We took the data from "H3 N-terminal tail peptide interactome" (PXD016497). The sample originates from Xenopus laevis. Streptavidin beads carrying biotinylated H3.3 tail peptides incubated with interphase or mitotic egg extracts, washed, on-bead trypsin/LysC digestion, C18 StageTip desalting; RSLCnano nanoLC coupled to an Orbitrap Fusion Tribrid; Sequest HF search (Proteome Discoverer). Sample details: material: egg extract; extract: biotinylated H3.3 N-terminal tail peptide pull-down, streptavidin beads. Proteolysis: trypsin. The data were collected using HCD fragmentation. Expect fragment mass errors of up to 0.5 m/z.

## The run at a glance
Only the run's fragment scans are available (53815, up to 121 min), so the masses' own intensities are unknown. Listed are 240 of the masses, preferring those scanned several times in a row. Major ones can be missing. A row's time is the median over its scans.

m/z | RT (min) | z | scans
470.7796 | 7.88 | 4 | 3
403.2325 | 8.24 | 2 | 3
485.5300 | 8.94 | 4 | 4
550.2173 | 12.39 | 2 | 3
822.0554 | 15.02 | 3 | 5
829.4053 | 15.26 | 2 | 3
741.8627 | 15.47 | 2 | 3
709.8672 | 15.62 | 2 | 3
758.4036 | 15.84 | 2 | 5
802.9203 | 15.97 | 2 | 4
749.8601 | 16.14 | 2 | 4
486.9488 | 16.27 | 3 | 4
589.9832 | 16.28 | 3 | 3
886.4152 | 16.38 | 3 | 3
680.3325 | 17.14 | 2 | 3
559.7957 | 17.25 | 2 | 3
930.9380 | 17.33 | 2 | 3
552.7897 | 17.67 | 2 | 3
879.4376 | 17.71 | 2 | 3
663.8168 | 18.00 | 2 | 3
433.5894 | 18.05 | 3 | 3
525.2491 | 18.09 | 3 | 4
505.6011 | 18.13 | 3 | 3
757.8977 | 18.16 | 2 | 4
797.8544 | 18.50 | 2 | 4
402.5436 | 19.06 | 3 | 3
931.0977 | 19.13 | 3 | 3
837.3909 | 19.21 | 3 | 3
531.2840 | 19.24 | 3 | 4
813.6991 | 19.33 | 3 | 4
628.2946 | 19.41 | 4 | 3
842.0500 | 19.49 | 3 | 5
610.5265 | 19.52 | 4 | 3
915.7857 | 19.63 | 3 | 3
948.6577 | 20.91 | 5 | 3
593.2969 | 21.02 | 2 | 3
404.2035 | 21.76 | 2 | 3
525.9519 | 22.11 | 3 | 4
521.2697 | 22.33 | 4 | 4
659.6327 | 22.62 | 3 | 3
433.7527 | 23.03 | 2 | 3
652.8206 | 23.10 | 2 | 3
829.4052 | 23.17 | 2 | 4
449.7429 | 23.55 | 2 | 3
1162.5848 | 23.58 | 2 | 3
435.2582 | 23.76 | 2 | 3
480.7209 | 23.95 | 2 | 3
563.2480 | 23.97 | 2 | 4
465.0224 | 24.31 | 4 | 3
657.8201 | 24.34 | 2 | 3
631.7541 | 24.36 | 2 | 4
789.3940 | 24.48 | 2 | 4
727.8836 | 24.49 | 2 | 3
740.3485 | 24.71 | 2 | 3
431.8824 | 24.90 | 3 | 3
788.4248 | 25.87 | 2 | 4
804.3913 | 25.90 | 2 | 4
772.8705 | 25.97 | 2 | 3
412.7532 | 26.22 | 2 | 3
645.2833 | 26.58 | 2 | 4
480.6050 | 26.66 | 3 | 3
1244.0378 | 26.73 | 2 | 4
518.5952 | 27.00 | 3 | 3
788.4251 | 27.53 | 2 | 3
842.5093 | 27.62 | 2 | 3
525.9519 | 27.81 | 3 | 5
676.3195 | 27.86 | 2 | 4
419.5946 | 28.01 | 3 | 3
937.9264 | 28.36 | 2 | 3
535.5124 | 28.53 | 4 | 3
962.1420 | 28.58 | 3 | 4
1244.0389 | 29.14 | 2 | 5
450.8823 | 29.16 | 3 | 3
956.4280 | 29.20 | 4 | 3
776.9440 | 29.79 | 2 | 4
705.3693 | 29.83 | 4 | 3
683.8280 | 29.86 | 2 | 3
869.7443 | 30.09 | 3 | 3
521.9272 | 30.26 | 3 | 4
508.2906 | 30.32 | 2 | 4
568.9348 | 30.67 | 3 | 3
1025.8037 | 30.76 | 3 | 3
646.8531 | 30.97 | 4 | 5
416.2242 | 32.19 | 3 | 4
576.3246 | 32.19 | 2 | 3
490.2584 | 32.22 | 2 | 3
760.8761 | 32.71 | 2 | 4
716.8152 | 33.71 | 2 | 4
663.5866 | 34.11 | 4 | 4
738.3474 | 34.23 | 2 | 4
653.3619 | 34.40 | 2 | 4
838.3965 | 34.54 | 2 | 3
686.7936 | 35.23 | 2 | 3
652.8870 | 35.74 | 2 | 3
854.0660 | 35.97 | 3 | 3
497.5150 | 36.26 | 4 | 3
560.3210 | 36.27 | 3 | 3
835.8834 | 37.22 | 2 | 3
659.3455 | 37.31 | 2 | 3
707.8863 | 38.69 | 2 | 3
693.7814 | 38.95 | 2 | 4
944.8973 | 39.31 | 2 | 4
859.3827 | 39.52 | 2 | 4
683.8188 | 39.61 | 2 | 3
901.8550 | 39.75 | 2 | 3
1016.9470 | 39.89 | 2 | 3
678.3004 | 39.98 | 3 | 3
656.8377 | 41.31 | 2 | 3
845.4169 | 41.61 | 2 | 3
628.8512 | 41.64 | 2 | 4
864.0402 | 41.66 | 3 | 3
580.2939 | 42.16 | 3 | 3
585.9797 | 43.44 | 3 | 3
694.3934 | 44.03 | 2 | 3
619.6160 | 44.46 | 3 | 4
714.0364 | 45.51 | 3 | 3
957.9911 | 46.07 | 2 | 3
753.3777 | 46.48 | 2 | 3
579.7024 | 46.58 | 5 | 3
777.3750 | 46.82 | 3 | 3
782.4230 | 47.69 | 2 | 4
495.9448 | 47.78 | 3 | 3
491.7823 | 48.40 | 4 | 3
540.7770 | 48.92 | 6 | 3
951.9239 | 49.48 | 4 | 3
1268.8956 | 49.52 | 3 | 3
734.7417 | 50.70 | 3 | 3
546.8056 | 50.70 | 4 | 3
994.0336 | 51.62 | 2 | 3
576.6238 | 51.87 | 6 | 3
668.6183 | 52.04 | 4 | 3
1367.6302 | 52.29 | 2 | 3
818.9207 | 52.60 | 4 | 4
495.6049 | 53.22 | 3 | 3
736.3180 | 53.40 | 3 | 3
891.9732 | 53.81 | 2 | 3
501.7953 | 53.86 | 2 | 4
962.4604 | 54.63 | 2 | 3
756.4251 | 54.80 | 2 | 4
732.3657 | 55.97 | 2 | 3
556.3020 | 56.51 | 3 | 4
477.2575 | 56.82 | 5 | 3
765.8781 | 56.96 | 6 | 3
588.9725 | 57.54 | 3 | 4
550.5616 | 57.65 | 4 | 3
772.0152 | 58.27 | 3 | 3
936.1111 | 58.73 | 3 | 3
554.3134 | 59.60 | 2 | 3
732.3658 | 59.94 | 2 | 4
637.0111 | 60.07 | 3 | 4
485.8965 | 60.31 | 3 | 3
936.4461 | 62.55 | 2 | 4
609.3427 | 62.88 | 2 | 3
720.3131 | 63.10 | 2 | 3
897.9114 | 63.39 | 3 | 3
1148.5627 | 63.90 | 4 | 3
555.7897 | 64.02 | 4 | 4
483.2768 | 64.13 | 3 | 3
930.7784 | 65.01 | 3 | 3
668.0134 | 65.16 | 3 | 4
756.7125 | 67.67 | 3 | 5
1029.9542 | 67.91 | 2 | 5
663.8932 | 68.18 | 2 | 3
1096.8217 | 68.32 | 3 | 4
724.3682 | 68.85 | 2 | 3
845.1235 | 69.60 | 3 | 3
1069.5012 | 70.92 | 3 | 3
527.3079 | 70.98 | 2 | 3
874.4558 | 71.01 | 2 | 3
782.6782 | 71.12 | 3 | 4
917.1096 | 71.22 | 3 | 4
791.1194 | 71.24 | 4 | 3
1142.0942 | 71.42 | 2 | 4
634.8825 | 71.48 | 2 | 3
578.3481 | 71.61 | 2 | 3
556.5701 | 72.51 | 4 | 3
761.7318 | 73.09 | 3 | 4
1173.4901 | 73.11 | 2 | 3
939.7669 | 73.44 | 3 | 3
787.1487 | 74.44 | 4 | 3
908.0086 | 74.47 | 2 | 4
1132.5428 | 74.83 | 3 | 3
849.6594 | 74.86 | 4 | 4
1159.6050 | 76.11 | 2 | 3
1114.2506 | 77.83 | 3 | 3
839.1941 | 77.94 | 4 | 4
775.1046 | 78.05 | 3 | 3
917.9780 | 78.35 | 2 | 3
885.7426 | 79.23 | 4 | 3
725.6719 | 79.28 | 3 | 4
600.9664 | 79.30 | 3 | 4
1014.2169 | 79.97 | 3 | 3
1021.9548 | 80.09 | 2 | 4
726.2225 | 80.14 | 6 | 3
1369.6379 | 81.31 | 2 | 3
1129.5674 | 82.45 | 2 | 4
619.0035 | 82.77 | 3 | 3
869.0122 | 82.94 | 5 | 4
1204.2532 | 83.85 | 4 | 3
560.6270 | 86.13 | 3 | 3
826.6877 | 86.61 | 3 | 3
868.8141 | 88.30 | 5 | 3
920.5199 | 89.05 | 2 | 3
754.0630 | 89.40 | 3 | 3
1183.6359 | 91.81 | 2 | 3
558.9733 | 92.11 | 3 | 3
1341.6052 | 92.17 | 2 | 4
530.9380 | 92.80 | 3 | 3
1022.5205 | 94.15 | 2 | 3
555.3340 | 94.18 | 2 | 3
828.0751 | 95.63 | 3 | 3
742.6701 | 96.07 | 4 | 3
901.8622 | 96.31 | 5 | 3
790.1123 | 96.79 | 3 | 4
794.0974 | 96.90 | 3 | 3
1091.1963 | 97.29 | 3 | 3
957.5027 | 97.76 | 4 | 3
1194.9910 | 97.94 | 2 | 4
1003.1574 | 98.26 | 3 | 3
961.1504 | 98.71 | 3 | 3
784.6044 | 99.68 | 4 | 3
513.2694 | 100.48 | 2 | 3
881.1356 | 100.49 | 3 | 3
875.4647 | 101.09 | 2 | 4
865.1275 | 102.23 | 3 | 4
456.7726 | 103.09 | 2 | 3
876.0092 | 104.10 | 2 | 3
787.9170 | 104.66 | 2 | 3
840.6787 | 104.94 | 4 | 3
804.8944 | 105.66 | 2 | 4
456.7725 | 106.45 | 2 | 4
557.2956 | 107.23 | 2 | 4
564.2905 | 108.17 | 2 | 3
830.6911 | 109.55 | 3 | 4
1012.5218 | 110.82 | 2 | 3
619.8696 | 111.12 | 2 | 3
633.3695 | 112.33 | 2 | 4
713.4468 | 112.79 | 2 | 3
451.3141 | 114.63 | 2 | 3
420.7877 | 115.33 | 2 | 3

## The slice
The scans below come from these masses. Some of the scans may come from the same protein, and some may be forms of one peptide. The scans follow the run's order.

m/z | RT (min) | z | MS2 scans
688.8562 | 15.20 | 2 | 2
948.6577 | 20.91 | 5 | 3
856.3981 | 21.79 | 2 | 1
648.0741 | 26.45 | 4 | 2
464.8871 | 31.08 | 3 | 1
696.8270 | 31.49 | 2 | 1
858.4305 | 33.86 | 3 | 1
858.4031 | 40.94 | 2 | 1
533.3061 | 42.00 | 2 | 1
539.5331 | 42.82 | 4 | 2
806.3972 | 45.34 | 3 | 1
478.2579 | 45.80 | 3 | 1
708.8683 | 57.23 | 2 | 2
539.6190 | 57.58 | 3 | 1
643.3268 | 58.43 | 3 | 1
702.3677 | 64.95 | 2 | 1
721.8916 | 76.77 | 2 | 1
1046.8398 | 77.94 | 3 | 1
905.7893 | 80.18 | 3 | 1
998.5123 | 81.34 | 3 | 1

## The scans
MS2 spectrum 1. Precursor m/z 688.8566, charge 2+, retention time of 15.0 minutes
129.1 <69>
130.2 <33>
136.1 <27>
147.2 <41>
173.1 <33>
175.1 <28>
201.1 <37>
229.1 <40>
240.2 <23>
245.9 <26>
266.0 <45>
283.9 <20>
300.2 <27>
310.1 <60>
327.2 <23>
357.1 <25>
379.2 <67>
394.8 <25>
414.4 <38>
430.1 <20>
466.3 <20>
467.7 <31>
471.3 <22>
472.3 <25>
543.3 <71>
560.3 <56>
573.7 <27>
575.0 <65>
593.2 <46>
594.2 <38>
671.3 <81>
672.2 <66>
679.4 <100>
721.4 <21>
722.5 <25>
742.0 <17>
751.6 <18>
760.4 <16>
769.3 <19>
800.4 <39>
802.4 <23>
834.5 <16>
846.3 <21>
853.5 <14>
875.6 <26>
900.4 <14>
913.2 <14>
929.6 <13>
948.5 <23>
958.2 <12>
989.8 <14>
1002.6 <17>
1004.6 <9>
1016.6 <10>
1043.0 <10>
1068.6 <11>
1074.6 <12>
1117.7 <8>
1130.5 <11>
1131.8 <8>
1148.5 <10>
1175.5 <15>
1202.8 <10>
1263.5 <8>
Match: LDAENIKPGEYK
Certainty: 99%
Competing matches: none
Source protein: Eukaryotic Translation initiation factor 4 gamma 1 isoform X1 (eif4g1.L, A0A8J0V8H5)
Fragment matches:
147.2 y1
310.1 y2
593.2 y5
721.4 y6
834.5 y7
948.5 y8
1148.5 y10
575.0 y10++
1263.5 y11
229.1 b2
300.2 b3
543.3 b5
129.1 y1-H2O
201.1 a2
853.5 a8
136.1 immonium Y

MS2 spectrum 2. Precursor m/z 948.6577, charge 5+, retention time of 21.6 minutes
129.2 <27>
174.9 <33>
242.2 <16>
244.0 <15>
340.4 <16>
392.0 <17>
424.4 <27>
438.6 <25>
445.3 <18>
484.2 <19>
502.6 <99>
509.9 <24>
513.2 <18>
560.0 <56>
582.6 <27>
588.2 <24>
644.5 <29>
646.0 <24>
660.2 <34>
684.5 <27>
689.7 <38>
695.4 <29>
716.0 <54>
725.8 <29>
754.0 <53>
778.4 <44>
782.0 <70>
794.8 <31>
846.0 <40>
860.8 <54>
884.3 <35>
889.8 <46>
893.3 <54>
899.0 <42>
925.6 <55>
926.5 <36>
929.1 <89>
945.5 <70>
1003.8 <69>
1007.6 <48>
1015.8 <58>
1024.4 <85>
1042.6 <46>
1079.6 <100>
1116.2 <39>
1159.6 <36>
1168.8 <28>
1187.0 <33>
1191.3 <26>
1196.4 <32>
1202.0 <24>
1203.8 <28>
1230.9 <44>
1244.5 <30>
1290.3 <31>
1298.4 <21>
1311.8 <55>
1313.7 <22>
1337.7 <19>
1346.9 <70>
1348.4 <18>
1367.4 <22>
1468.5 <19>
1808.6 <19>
Match: not identified

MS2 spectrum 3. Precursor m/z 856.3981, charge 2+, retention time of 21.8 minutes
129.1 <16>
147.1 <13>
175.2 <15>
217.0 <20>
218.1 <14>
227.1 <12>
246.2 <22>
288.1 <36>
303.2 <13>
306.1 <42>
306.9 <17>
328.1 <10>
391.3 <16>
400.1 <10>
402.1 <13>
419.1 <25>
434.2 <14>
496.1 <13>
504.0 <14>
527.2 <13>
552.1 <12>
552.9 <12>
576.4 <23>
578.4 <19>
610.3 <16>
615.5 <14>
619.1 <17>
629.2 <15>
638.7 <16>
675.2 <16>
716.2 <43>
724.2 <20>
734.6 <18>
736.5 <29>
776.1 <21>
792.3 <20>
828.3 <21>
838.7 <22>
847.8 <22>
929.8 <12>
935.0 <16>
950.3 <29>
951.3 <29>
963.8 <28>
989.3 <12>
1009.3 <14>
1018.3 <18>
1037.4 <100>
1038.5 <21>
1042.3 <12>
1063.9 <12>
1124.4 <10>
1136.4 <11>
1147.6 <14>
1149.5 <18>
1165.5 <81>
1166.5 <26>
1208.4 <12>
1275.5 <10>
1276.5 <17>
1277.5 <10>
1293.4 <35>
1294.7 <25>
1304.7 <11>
Match: FSALQQSSSAESQDAR
Certainty: 99%
Competing matches: none
Source protein: Eukaryotic Translation initiation factor 4 gamma 1 isoform X1 (eif4g1.L, A0A8J0V8H5)
Fragment matches:
175.2 y1
246.2 y2
576.4 y5
776.1 y7
950.3 y9
1037.4 y10
1165.5 y11
1293.4 y12
306.1 b3
419.1 b4
675.2 b6
1136.4 b11
1275.5 y12-H2O
1276.5 y12-NH3
217.0 b2-H2O
288.1 b3-H2O
989.3 b10-H2O
391.3 a4
1038.5 y10 isotope
1166.5 y11 isotope
1277.5 y12-NH3 isotope

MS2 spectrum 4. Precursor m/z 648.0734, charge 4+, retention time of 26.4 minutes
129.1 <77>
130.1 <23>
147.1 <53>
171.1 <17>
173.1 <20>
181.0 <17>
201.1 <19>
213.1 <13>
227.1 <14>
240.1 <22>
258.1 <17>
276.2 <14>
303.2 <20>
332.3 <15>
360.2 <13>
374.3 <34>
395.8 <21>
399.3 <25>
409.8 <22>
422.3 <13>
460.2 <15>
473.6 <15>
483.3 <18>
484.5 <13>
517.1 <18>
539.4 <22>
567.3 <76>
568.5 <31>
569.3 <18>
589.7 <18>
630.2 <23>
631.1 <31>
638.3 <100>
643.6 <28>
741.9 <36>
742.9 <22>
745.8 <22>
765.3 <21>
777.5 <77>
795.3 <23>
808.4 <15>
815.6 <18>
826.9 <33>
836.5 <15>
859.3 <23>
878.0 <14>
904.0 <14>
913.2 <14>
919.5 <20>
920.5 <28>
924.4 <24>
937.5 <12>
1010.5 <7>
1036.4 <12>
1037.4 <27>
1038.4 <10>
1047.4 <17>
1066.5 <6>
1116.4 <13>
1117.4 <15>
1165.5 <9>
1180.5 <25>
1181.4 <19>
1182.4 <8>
Match: REIPAPTATVASSKPSM[+15.9949]SEDELEK
Certainty: 99%
Competing matches: none
Source protein: Eukaryotic Translation initiation factor 4 gamma 1 isoform X1 (eif4g1.L, A0A8J0V8H5)
Fragment matches:
147.1 y1
276.2 y2
1180.5 y10
741.9 y13++
777.5 y14++
826.9 y15++
913.2 y17++
1047.4 y20++
399.3 b3
567.3 b5
765.3 b7
836.5 b8
937.5 b9
1066.5 y9-NH3
919.5 b9-H2O
920.5 b9-NH3
129.1 a1 or y1-H2O
258.1 a2 or y2-H2O
1036.4 b20++ or b10
643.6 parent-H2O++++
568.5 b5 isotope
1181.4 y10 isotope

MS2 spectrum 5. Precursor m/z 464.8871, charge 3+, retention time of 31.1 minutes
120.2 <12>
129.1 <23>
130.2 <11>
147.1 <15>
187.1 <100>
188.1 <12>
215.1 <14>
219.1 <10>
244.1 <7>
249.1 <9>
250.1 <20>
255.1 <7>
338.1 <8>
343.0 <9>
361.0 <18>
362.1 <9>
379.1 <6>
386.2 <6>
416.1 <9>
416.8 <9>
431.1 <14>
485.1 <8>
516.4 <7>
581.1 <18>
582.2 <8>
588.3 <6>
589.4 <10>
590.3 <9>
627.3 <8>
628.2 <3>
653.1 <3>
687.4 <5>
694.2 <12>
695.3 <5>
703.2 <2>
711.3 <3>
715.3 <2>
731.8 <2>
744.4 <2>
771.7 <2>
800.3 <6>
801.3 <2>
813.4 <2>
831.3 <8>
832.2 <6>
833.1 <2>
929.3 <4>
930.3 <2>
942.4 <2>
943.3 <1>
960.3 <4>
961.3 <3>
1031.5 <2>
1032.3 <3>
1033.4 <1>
Match: TIFAEHISDECK
Certainty: 99%
Competing matches: none
Source protein: Large ribosomal subunit protein uL3 (rpl3.L, Q7ZYR1)
Fragment matches:
147.1 y1
250.1 y2
379.1 y3
581.1 y5
694.2 y6
831.3 y7
416.1 y7++
960.3 y8
1031.5 y9
516.4 y9++
431.1 y11+++
215.1 b2
129.1 y1-H2O
361.0 y3-H2O
813.4 y7-H2O
942.4 y8-H2O
187.1 a2
120.2 immonium F
582.2 y5 isotope
695.3 y6 isotope
943.3 y8-H2O isotope
961.3 y8 isotope

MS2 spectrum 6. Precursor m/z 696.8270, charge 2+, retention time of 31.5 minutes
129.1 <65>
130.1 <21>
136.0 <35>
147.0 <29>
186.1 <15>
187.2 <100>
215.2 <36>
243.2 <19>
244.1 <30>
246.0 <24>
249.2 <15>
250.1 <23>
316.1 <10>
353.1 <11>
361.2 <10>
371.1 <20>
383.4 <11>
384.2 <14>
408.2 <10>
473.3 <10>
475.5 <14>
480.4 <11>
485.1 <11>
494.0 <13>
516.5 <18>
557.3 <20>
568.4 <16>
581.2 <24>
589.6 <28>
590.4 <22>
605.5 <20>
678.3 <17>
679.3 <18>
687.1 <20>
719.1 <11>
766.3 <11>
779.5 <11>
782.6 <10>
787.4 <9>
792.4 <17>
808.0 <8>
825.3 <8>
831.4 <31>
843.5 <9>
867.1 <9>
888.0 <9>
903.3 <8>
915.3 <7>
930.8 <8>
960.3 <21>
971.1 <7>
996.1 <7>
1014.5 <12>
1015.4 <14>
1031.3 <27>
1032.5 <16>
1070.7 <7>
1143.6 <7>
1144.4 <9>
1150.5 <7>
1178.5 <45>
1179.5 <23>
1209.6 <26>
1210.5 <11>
Same neutral mass as scan 5, in a different charge state and at about the same time. The peaks in common include scan 5's b2, y1, y2, y5, y7, y8, y9 and y9++.
Match: TIFAEHISDECK
Certainty: 99%
Competing matches: none
Source protein: Large ribosomal subunit protein uL3 (rpl3.L, Q7ZYR1)
Fragment matches:
147.0 y1
250.1 y2
494.0 y4
581.2 y5
831.4 y7
960.3 y8
1031.3 y9
516.5 y9++
1178.5 y10
215.2 b2
1014.5 b9
1143.6 b10
129.1 y1-H2O
361.2 y3-H2O
187.2 a2
1032.5 y9 isotope
1179.5 y10 isotope

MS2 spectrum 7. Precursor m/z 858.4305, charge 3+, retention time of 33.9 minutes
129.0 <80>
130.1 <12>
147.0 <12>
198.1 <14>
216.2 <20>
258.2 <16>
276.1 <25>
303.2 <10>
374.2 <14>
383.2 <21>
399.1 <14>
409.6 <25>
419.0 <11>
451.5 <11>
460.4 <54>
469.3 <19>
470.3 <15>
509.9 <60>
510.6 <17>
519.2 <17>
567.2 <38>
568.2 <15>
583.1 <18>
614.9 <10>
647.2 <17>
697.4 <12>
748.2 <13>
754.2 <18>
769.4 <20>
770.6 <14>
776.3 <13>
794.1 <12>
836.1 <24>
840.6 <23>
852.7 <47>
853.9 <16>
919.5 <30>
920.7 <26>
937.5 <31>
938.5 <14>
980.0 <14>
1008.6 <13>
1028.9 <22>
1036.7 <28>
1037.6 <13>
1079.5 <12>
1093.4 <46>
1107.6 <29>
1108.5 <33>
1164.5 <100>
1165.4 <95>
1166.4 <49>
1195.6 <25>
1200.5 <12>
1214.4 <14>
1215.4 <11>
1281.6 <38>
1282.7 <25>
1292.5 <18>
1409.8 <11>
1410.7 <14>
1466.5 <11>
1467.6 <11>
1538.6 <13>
Relative to scan 4, this peptide measures about 15.99 Da lighter. Shared peaks include that scan's b3, b5, b9, y1 and y2. Shifted by that mass, divided by the ion's charge: scan 4's y10 to 1164.5, y14++ to 769.4.
Match: REIPAPTATVASSKPSMSEDELEK
Certainty: 99%
Competing matches: none
Source protein: Eukaryotic Translation initiation factor 4 gamma 1 isoform X1 (eif4g1.L, A0A8J0V8H5)
Fragment matches:
147.0 y1
276.1 y2
1164.5 y10
1292.5 y11
1466.5 y13
769.4 y14++
399.1 b3
567.2 b5
383.2 b7++
419.0 b8++
937.5 b9
469.3 b9++
1107.6 b11
1281.6 b13
1409.8 b14
754.2 b15++
1028.9 b20++
1093.4 b21++
1214.4 b23++
919.5 b9-H2O
258.2 a2
1008.6 a10
129.0 a1 or y1-H2O
460.4 b9-H2O++ or y12+++
852.7 parent-H2O+++
568.2 b5 isotope
938.5 b9 isotope
1282.7 b13 isotope
1467.6 y13 isotope

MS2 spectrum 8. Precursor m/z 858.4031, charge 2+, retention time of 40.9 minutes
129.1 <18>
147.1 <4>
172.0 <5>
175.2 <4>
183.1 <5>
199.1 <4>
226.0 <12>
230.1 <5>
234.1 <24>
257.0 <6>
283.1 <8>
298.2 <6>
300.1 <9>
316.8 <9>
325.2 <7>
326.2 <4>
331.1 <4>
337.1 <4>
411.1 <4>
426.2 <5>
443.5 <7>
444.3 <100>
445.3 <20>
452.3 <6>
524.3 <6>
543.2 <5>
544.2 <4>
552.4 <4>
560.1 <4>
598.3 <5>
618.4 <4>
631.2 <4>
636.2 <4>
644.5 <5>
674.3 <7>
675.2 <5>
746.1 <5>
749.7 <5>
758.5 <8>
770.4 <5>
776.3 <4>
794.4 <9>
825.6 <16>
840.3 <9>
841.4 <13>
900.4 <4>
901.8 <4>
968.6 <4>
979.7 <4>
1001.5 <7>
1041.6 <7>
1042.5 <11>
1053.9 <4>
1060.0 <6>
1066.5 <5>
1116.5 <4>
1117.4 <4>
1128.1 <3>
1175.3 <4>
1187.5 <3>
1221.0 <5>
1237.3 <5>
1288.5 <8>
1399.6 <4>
Match: GNQQGDDGWNTVPISK
Certainty: 99%
Competing matches: none
Source protein: Eukaryotic Translation initiation factor 4 gamma 1 isoform X1 (eif4g1.L, A0A8J0V8H5)
Fragment matches:
147.1 y1
234.1 y2
444.3 y4
543.2 y5
644.5 y6
758.5 y7
1001.5 y9
1116.5 y10
1288.5 y12
172.0 b2
300.1 b3
129.1 y1-H2O
426.2 y4-H2O
1399.6 y13-NH3
283.1 b3-NH3
411.1 b4-NH3
445.3 y4 isotope
1117.4 y10 isotope

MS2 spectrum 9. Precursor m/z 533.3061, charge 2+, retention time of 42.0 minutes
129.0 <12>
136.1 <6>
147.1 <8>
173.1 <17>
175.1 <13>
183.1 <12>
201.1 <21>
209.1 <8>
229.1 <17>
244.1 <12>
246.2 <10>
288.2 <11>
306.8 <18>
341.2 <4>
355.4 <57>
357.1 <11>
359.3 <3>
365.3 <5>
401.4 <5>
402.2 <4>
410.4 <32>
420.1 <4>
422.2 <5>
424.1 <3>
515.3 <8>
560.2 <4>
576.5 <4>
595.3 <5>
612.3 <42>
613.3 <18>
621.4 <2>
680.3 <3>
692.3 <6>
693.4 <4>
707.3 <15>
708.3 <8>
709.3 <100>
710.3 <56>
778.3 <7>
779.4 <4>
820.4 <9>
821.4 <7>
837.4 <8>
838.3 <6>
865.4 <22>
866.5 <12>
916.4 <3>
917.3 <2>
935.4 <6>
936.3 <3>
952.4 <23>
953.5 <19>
Match: LDQPPNLLR
Certainty: 99%
Competing matches: none
Source protein: Eukaryotic Translation initiation factor 4 gamma 1 isoform X1 (eif4g1.L, A0A8J0V8H5)
Fragment matches:
175.1 y1
288.2 y2
515.3 y4
612.3 y5
306.8 y5++
709.3 y6
355.4 y6++
837.4 y7
952.4 y8
229.1 b2
357.1 b3
778.3 b7
595.3 y5-NH3
692.3 y6-NH3
820.4 y7-NH3
935.4 y8-NH3
201.1 a2
613.3 y5 isotope
710.3 y6 isotope
779.4 b7 isotope
838.3 y7 isotope
936.3 y8-NH3 isotope

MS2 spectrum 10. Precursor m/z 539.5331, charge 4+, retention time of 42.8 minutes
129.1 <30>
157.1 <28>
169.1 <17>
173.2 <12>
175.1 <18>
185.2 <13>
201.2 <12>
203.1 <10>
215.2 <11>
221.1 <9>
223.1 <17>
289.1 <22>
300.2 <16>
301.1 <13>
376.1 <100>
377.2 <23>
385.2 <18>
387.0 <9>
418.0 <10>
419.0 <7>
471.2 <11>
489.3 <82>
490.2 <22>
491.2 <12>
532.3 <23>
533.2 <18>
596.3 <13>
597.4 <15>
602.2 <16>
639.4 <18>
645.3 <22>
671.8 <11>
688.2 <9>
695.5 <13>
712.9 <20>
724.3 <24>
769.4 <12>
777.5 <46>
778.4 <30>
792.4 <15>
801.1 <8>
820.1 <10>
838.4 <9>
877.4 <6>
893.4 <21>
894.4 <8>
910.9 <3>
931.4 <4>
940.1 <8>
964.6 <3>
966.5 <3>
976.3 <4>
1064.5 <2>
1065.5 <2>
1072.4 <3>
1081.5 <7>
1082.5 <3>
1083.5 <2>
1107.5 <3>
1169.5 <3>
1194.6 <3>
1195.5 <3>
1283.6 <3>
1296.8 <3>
Match: IRDPNQGGKDITEEILSGGR
Certainty: 99%
Competing matches: none
Source protein: Eukaryotic Translation initiation factor 4 gamma 1 isoform X1 (eif4g1.L, A0A8J0V8H5)
Fragment matches:
175.1 y1
289.1 y3
376.1 y4
489.3 y5
602.2 y6
688.2 y13++
385.2 b3
596.3 b5
724.3 b6
838.4 b8
966.5 b9
1081.5 b10
1194.6 b11
712.9 b13++
777.5 b14++
157.1 y1-H2O
215.2 y2-NH3
471.2 y5-H2O
1064.5 b10-NH3
532.3 b10-H2O++
639.4 b12-H2O++
377.2 y4 isotope
490.2 y5 isotope
1082.5 b10 isotope
1195.5 b11 isotope

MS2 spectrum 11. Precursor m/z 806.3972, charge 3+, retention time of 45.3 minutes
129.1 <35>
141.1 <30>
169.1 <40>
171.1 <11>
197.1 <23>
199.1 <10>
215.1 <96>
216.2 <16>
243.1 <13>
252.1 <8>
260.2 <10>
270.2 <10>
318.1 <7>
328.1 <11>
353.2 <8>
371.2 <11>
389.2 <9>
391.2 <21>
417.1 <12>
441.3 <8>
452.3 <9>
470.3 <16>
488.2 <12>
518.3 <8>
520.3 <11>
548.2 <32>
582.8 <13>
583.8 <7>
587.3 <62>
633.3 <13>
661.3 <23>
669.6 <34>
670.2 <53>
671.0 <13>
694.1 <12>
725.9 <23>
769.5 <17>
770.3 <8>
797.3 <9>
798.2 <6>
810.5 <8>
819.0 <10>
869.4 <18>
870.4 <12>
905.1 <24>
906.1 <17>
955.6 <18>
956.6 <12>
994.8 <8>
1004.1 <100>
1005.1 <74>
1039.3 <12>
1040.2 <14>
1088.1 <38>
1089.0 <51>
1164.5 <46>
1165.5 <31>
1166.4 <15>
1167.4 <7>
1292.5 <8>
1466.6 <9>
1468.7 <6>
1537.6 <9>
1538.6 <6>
Compared with scan 7, the neutral mass is about 156.10 Da lighter. The peaks in common include scan 7's y10, y11, y13 and y14++. Moved by the same mass, divided by the ion's charge: that scan's b3 to 243.1 (b2 here), b9++ to 391.2 (b8++ here).
Match: EIPAPTATVASSKPSMSEDELEK
Certainty: 99%
Competing matches: none
Source protein: Eukaryotic Translation initiation factor 4 gamma 1 isoform X1 (eif4g1.L, A0A8J0V8H5)
Fragment matches:
389.2 y3
518.3 y4
633.3 y5
1164.5 y10
582.8 y10++
1292.5 y11
1466.6 y13
1537.6 y14
769.5 y14++
819.0 y15++
869.4 y16++
905.1 y17++
955.6 y18++
1004.1 y19++
669.6 y19+++
1039.3 y20++
1088.1 y21++
725.9 y21+++
243.1 b2
391.2 b8++
129.1 y1-H2O
371.2 y3-H2O
215.1 a2
1165.5 y10 isotope
1538.6 y14 isotope

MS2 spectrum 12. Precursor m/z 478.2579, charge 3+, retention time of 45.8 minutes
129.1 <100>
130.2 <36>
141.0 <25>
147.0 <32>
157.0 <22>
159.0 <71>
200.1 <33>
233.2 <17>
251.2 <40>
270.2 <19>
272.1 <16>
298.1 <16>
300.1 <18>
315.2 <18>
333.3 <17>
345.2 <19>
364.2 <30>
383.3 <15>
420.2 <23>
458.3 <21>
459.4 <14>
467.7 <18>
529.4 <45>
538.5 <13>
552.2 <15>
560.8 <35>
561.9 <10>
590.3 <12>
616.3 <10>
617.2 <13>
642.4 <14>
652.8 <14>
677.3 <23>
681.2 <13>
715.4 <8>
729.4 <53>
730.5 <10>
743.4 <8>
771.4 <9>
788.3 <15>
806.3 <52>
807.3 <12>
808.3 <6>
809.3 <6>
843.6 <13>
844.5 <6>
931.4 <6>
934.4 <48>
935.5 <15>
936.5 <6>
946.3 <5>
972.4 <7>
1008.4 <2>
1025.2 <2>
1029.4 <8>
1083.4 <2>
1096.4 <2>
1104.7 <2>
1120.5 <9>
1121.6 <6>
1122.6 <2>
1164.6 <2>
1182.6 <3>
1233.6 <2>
Match: AGALWKESGLSWK
Certainty: 99%
Competing matches: none
Source protein: Eukaryotic Translation initiation factor 4 gamma 1 isoform X1 (eif4g1.L, A0A8J0V8H5)
Fragment matches:
147.0 y1
333.3 y2
420.2 y3
590.3 y5
677.3 y6
806.3 y7
934.4 y8
467.7 y8++
1120.5 y9
560.8 y9++
1233.6 y10
617.2 y10++
652.8 y11++
681.2 y12++
129.1 b2
200.1 b3
157.0 b4++
315.2 y2-H2O
788.3 y7-H2O
552.2 y9-NH3++ or y9-H2O++
159.0 immonium W
807.3 y7 isotope
935.5 y8 isotope
1121.6 y9 isotope

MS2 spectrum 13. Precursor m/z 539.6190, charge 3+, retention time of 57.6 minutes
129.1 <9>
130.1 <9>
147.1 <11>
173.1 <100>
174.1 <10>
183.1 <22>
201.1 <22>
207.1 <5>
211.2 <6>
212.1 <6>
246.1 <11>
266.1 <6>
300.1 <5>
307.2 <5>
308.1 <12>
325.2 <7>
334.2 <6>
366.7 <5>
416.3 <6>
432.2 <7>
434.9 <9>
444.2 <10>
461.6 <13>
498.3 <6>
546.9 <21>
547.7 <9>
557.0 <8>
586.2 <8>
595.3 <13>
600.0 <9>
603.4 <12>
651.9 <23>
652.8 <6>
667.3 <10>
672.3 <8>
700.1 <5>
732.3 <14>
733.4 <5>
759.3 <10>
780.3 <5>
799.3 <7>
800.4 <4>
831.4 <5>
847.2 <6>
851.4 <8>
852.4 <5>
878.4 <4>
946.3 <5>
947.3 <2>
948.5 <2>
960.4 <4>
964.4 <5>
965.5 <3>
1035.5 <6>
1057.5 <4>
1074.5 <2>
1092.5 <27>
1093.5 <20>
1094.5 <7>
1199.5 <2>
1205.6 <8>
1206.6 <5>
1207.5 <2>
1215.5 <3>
Match: SINPLGGFVHYGEVK
Certainty: 99%
Competing matches: none
Source protein: Large ribosomal subunit protein uL3 (rpl3.L, Q7ZYR1)
Fragment matches:
147.1 y1
246.1 y2
432.2 y4
595.3 y5
732.3 y6
366.7 y6++
831.4 y7
416.3 y7++
1035.5 y9
1092.5 y10
546.9 y10++
1205.6 y11
603.4 y11++
651.9 y12++
201.1 b2
129.1 y1-H2O
130.1 y1-NH3
1074.5 y10-H2O
183.1 b2-H2O
173.1 a2
733.4 y6 isotope
1093.5 y10 isotope
1206.6 y11 isotope

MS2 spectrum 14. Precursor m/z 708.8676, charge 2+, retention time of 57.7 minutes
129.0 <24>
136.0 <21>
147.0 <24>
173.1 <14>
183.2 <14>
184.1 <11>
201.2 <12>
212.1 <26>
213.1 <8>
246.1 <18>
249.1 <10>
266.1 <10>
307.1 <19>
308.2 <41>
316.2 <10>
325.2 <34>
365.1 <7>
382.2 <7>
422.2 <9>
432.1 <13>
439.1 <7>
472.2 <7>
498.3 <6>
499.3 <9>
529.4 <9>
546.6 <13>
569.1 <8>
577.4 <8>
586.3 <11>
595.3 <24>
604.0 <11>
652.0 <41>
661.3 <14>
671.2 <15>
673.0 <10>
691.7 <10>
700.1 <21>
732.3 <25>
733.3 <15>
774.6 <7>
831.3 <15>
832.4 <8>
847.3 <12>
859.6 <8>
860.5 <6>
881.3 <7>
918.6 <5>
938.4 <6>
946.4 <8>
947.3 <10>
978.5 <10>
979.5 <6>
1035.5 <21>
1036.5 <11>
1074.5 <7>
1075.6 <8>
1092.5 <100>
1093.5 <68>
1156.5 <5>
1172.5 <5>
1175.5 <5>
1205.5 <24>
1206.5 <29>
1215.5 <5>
Against scan 13, this peptide measures about 200.11 Da lighter. Recurring here: scan 13's y5, y6, y7, y9, y10, y10++, y11 and y12++.
Match: NPLGGFVHYGEVK
Certainty: 99%
Competing matches: none
Source protein: Large ribosomal subunit protein uL3 (rpl3.L, Q7ZYR1)
Fragment matches:
147.0 y1
246.1 y2
432.1 y4
595.3 y5
732.3 y6
831.3 y7
978.5 y8
1035.5 y9
1092.5 y10
546.6 y10++
1205.5 y11
652.0 y12++
212.1 b2
325.2 b3
382.2 b4
439.1 b5
129.0 y1-H2O
1074.5 y10-H2O
1075.6 y10-NH3
307.1 b3-H2O
308.2 b3-NH3
365.1 b4-NH3
422.2 b5-NH3
569.1 b6-NH3
586.3 b6 or b11++
700.1 parent-H2O++
136.0 immonium Y
733.3 y6 isotope
832.4 y7 isotope
979.5 y8 isotope
1036.5 y9 isotope
1093.5 y10 isotope

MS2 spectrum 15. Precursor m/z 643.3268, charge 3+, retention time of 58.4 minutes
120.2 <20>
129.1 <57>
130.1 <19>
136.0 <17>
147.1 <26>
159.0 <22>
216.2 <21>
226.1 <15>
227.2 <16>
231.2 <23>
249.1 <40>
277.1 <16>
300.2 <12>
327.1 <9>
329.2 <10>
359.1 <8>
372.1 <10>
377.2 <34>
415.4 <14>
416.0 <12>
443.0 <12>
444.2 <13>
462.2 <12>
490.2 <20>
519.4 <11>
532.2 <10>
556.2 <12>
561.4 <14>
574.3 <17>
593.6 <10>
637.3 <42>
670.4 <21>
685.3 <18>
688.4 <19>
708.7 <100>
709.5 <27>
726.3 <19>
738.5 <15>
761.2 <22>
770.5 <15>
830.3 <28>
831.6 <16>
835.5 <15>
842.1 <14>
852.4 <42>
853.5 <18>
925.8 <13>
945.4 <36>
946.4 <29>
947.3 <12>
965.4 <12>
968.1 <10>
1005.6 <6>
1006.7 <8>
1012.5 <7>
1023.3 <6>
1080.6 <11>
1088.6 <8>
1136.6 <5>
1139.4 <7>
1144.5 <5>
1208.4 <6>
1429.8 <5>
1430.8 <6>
Match: EFLSKDQDINTFITEK
Certainty: 99%
Competing matches: none
Source protein: Eukaryotic Translation initiation factor 4 gamma 1 isoform X1 (eif4g1.L, A0A8J0V8H5)
Fragment matches:
147.1 y1
377.2 y3
490.2 y4
637.3 y5
738.5 y6
852.4 y7
965.4 y8
1080.6 y9
1208.4 y10
726.3 y12++
277.1 b2
129.1 y1-H2O
359.1 y3-H2O
372.1 b3-H2O
830.3 b7-H2O
945.4 b8-H2O
249.1 a2
120.2 immonium F
853.5 y7 isotope

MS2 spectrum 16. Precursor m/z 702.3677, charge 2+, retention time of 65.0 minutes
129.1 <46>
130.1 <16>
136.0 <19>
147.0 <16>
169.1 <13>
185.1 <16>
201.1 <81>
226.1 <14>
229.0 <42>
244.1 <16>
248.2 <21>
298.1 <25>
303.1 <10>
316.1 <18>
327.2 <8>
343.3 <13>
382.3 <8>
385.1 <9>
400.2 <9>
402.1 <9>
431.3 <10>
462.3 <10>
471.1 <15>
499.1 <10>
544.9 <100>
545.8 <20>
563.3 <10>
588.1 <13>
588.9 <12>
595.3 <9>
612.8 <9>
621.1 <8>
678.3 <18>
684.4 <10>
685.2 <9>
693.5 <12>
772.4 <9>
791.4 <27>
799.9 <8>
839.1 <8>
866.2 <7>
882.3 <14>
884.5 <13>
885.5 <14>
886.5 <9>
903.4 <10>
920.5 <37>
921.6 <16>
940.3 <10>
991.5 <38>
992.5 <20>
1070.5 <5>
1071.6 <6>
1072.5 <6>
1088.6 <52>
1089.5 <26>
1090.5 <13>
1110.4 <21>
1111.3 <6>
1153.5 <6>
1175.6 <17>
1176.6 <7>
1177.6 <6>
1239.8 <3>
Match: DLSPAELDTTLTK
Certainty: 99%
Competing matches: none
Source protein: a variant or close relative of Eukaryotic Translation initiation factor 4 gamma 1 isoform X1 (eif4g1.L, A0A8J0V8H5)
Fragment matches:
147.0 y1
248.2 y2
462.3 y4
563.3 y5
678.3 y6
791.4 y7
920.5 y8
991.5 y9
1088.6 y10
544.9 y10++
1175.6 y11
229.0 b2
316.1 b3
129.1 y1-H2O
343.3 y3-H2O
903.4 y8-NH3
1070.5 y10-H2O
1071.6 y10-NH3
298.1 b3-H2O
595.3 b6-H2O
201.1 a2
385.1 a4
693.5 parent-H2O++
921.6 y8 isotope
992.5 y9 isotope
1089.5 y10 isotope
1176.6 y11 isotope

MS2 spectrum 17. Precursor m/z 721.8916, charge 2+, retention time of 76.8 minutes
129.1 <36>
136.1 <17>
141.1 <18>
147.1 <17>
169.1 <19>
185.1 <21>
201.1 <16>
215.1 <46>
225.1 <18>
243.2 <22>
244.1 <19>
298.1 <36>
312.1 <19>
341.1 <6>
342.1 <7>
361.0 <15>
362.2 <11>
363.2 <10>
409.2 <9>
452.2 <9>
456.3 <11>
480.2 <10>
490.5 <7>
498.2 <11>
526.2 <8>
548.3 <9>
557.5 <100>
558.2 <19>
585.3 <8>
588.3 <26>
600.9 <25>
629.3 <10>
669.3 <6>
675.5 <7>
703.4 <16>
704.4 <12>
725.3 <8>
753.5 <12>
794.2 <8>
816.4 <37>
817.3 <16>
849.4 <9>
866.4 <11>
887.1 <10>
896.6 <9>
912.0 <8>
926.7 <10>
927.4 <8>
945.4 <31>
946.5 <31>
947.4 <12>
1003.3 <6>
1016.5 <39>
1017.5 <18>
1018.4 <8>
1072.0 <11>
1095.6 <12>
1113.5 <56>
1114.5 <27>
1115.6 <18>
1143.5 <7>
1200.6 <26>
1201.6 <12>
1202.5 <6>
Match: ELSPAELDNILTK
Certainty: 99%
Competing matches: none
Source protein: Eukaryotic Translation initiation factor 4 gamma 1 isoform X1 (eif4g1.L, A0A8J0V8H5)
Fragment matches:
147.1 y1
588.3 y5
703.4 y6
816.4 y7
945.4 y8
1016.5 y9
1113.5 y10
557.5 y10++
1200.6 y11
600.9 y11++
243.2 b2
498.2 b5
129.1 y1-H2O
456.3 y4-H2O
927.4 y8-H2O
1095.6 y10-H2O
225.1 b2-H2O
312.1 b3-H2O
480.2 b5-H2O
215.1 a2
409.2 b4-H2O or y7++
817.3 y7 isotope
1017.5 y9 isotope
1114.5 y10 isotope
1201.6 y11 isotope

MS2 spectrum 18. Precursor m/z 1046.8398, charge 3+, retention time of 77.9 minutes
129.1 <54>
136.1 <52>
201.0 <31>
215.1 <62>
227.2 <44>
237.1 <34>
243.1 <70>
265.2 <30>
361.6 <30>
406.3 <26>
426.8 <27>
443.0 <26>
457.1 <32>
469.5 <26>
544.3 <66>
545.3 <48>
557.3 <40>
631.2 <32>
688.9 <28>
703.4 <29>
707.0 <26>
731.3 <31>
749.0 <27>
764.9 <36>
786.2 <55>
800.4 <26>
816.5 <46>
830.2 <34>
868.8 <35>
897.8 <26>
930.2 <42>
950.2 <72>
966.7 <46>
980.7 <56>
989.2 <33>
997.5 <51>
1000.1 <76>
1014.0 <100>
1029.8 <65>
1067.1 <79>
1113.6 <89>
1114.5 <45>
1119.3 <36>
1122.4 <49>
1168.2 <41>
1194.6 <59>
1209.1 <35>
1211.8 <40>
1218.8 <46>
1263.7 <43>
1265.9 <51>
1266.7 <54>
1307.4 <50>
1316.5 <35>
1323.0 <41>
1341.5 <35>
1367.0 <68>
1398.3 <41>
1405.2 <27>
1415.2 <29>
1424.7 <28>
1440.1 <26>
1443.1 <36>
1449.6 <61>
Relative to scan 17, the neutral mass is about 1695.73 Da heavier. The peaks in common include scan 17's y6, y7 and y10.
Match: LEYTTGDETETPCQKELSPAELDNILTK
Certainty: 90%
Competing matches: none
Source protein: Eukaryotic Translation initiation factor 4 gamma 1 isoform X1 (eif4g1.L, A0A8J0V8H5)
Fragment matches:
703.4 y6
816.5 y7
1113.6 y10
786.2 y14++
950.2 y17++
1316.5 y24++
1367.0 y25++
243.1 b2
406.3 b3
1218.8 b22++
129.1 y1-H2O
1424.7 y13-H2O
215.1 a2
1440.1 y26-H2O++ or y26-NH3++
136.1 immonium Y
1114.5 y10 isotope

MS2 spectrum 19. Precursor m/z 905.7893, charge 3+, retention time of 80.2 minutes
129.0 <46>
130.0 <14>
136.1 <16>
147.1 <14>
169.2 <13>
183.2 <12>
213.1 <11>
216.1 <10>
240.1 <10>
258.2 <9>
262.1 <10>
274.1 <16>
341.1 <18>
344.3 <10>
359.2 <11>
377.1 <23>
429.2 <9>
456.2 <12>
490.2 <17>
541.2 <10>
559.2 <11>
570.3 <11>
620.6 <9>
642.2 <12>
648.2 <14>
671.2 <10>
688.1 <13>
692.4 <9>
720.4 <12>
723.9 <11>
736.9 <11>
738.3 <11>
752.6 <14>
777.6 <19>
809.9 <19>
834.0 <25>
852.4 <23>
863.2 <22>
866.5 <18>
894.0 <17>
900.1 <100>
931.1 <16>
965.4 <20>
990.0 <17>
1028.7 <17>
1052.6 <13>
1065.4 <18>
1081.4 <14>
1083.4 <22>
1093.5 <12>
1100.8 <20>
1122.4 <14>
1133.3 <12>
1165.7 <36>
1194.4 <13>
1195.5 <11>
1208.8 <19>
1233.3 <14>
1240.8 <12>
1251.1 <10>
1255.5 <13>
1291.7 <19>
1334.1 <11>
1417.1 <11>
Compared with scan 15, the neutral mass is about 787.39 Da heavier. Shared peaks include that scan's y1, y3, y4, y6, y7, y8 and y10.
Match: ESGLSWKEFLSKDQDINTFITEK
Certainty: 99%
Competing matches: none
Source protein: Eukaryotic Translation initiation factor 4 gamma 1 isoform X1 (eif4g1.L, A0A8J0V8H5)
Fragment matches:
147.1 y1
377.1 y3
490.2 y4
738.3 y6
852.4 y7
965.4 y8
1208.8 y10
1028.7 y17++
834.0 y21+++
274.1 b3
990.0 b17++
129.0 y1-H2O
258.2 y2-H2O
720.4 y6-H2O
456.2 b5-H2O
642.2 b6-H2O
359.2 y3-H2O or a4

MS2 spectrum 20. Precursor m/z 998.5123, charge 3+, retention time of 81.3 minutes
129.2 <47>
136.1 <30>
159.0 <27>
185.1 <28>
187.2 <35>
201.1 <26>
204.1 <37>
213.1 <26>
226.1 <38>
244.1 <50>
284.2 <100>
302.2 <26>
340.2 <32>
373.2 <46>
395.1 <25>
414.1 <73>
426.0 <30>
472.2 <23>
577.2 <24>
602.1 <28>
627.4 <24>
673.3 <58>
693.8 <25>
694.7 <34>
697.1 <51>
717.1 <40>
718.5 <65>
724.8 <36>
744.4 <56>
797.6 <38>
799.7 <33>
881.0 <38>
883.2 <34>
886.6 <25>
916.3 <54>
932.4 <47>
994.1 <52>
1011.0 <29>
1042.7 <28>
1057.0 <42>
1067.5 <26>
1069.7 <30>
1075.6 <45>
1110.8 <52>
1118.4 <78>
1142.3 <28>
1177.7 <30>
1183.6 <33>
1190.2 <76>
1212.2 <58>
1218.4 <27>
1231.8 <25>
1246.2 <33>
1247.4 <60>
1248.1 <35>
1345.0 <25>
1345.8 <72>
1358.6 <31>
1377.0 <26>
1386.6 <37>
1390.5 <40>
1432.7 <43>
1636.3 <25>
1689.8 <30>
Match: STLAQNGSPVYSVAWSPDSEKVLYPLGK
Certainty: 99%
Competing matches: none
Source protein: Intraflagellar transport protein 80 homolog (ift80.L, A0A1L8GAT4)
Fragment matches:
204.1 y2
414.1 y4
577.2 y5
395.1 y7++
1345.8 y12
1432.7 y13
1689.8 y15
1069.7 y19++
1190.2 y22++
1247.4 y23++
302.2 b3
373.2 b4
1011.0 y18-H2O++
673.3 y12++ or y6-NH3
1118.4 b11 or y20++
136.1 immonium Y
159.0 immonium W

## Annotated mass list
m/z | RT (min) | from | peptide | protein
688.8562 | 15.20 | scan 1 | LDAENIKPGEYK | eif4g1.L
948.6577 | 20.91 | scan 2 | not assigned | -
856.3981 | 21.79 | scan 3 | FSALQQSSSAESQDAR | eif4g1.L
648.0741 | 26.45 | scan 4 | REIPAPTATVASSKPSM[+15.9949]SEDELEK | eif4g1.L
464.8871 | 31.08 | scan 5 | TIFAEHISDECK | rpl3.L
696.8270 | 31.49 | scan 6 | TIFAEHISDECK | rpl3.L
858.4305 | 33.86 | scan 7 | REIPAPTATVASSKPSMSEDELEK | eif4g1.L
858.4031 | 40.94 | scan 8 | GNQQGDDGWNTVPISK | eif4g1.L
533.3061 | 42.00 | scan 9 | LDQPPNLLR | eif4g1.L
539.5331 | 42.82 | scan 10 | IRDPNQGGKDITEEILSGGR | eif4g1.L
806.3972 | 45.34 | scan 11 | EIPAPTATVASSKPSMSEDELEK | eif4g1.L
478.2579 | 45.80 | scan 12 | AGALWKESGLSWK | eif4g1.L
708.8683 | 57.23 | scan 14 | NPLGGFVHYGEVK | rpl3.L
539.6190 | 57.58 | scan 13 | SINPLGGFVHYGEVK | rpl3.L
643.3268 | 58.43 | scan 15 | EFLSKDQDINTFITEK | eif4g1.L
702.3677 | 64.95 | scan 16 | DLSPAELDTTLTK | a variant or close relative of eif4g1.L
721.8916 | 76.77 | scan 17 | ELSPAELDNILTK | eif4g1.L
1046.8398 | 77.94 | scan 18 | LEYTTGDETETPCQKELSPAELDNILTK | eif4g1.L
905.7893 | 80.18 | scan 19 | ESGLSWKEFLSKDQDINTFITEK | eif4g1.L
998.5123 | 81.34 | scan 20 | STLAQNGSPVYSVAWSPDSEKVLYPLGK | ift80.L

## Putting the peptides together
- Scans 1, 3, 4, 7, 8, 9, 10, 11, 12, 15, 16, 17, 18 and 19: 13 peptides of Eukaryotic Translation initiation factor 4 gamma 1 isoform X1 (eif4g1.L, A0A8J0V8H5) or of its close relatives.
- Scans 5, 6, 13 and 14: 3 peptides of Large ribosomal subunit protein uL3 (rpl3.L, Q7ZYR1). These scans cover residues 104-115 and 313-327 of its 403 residues.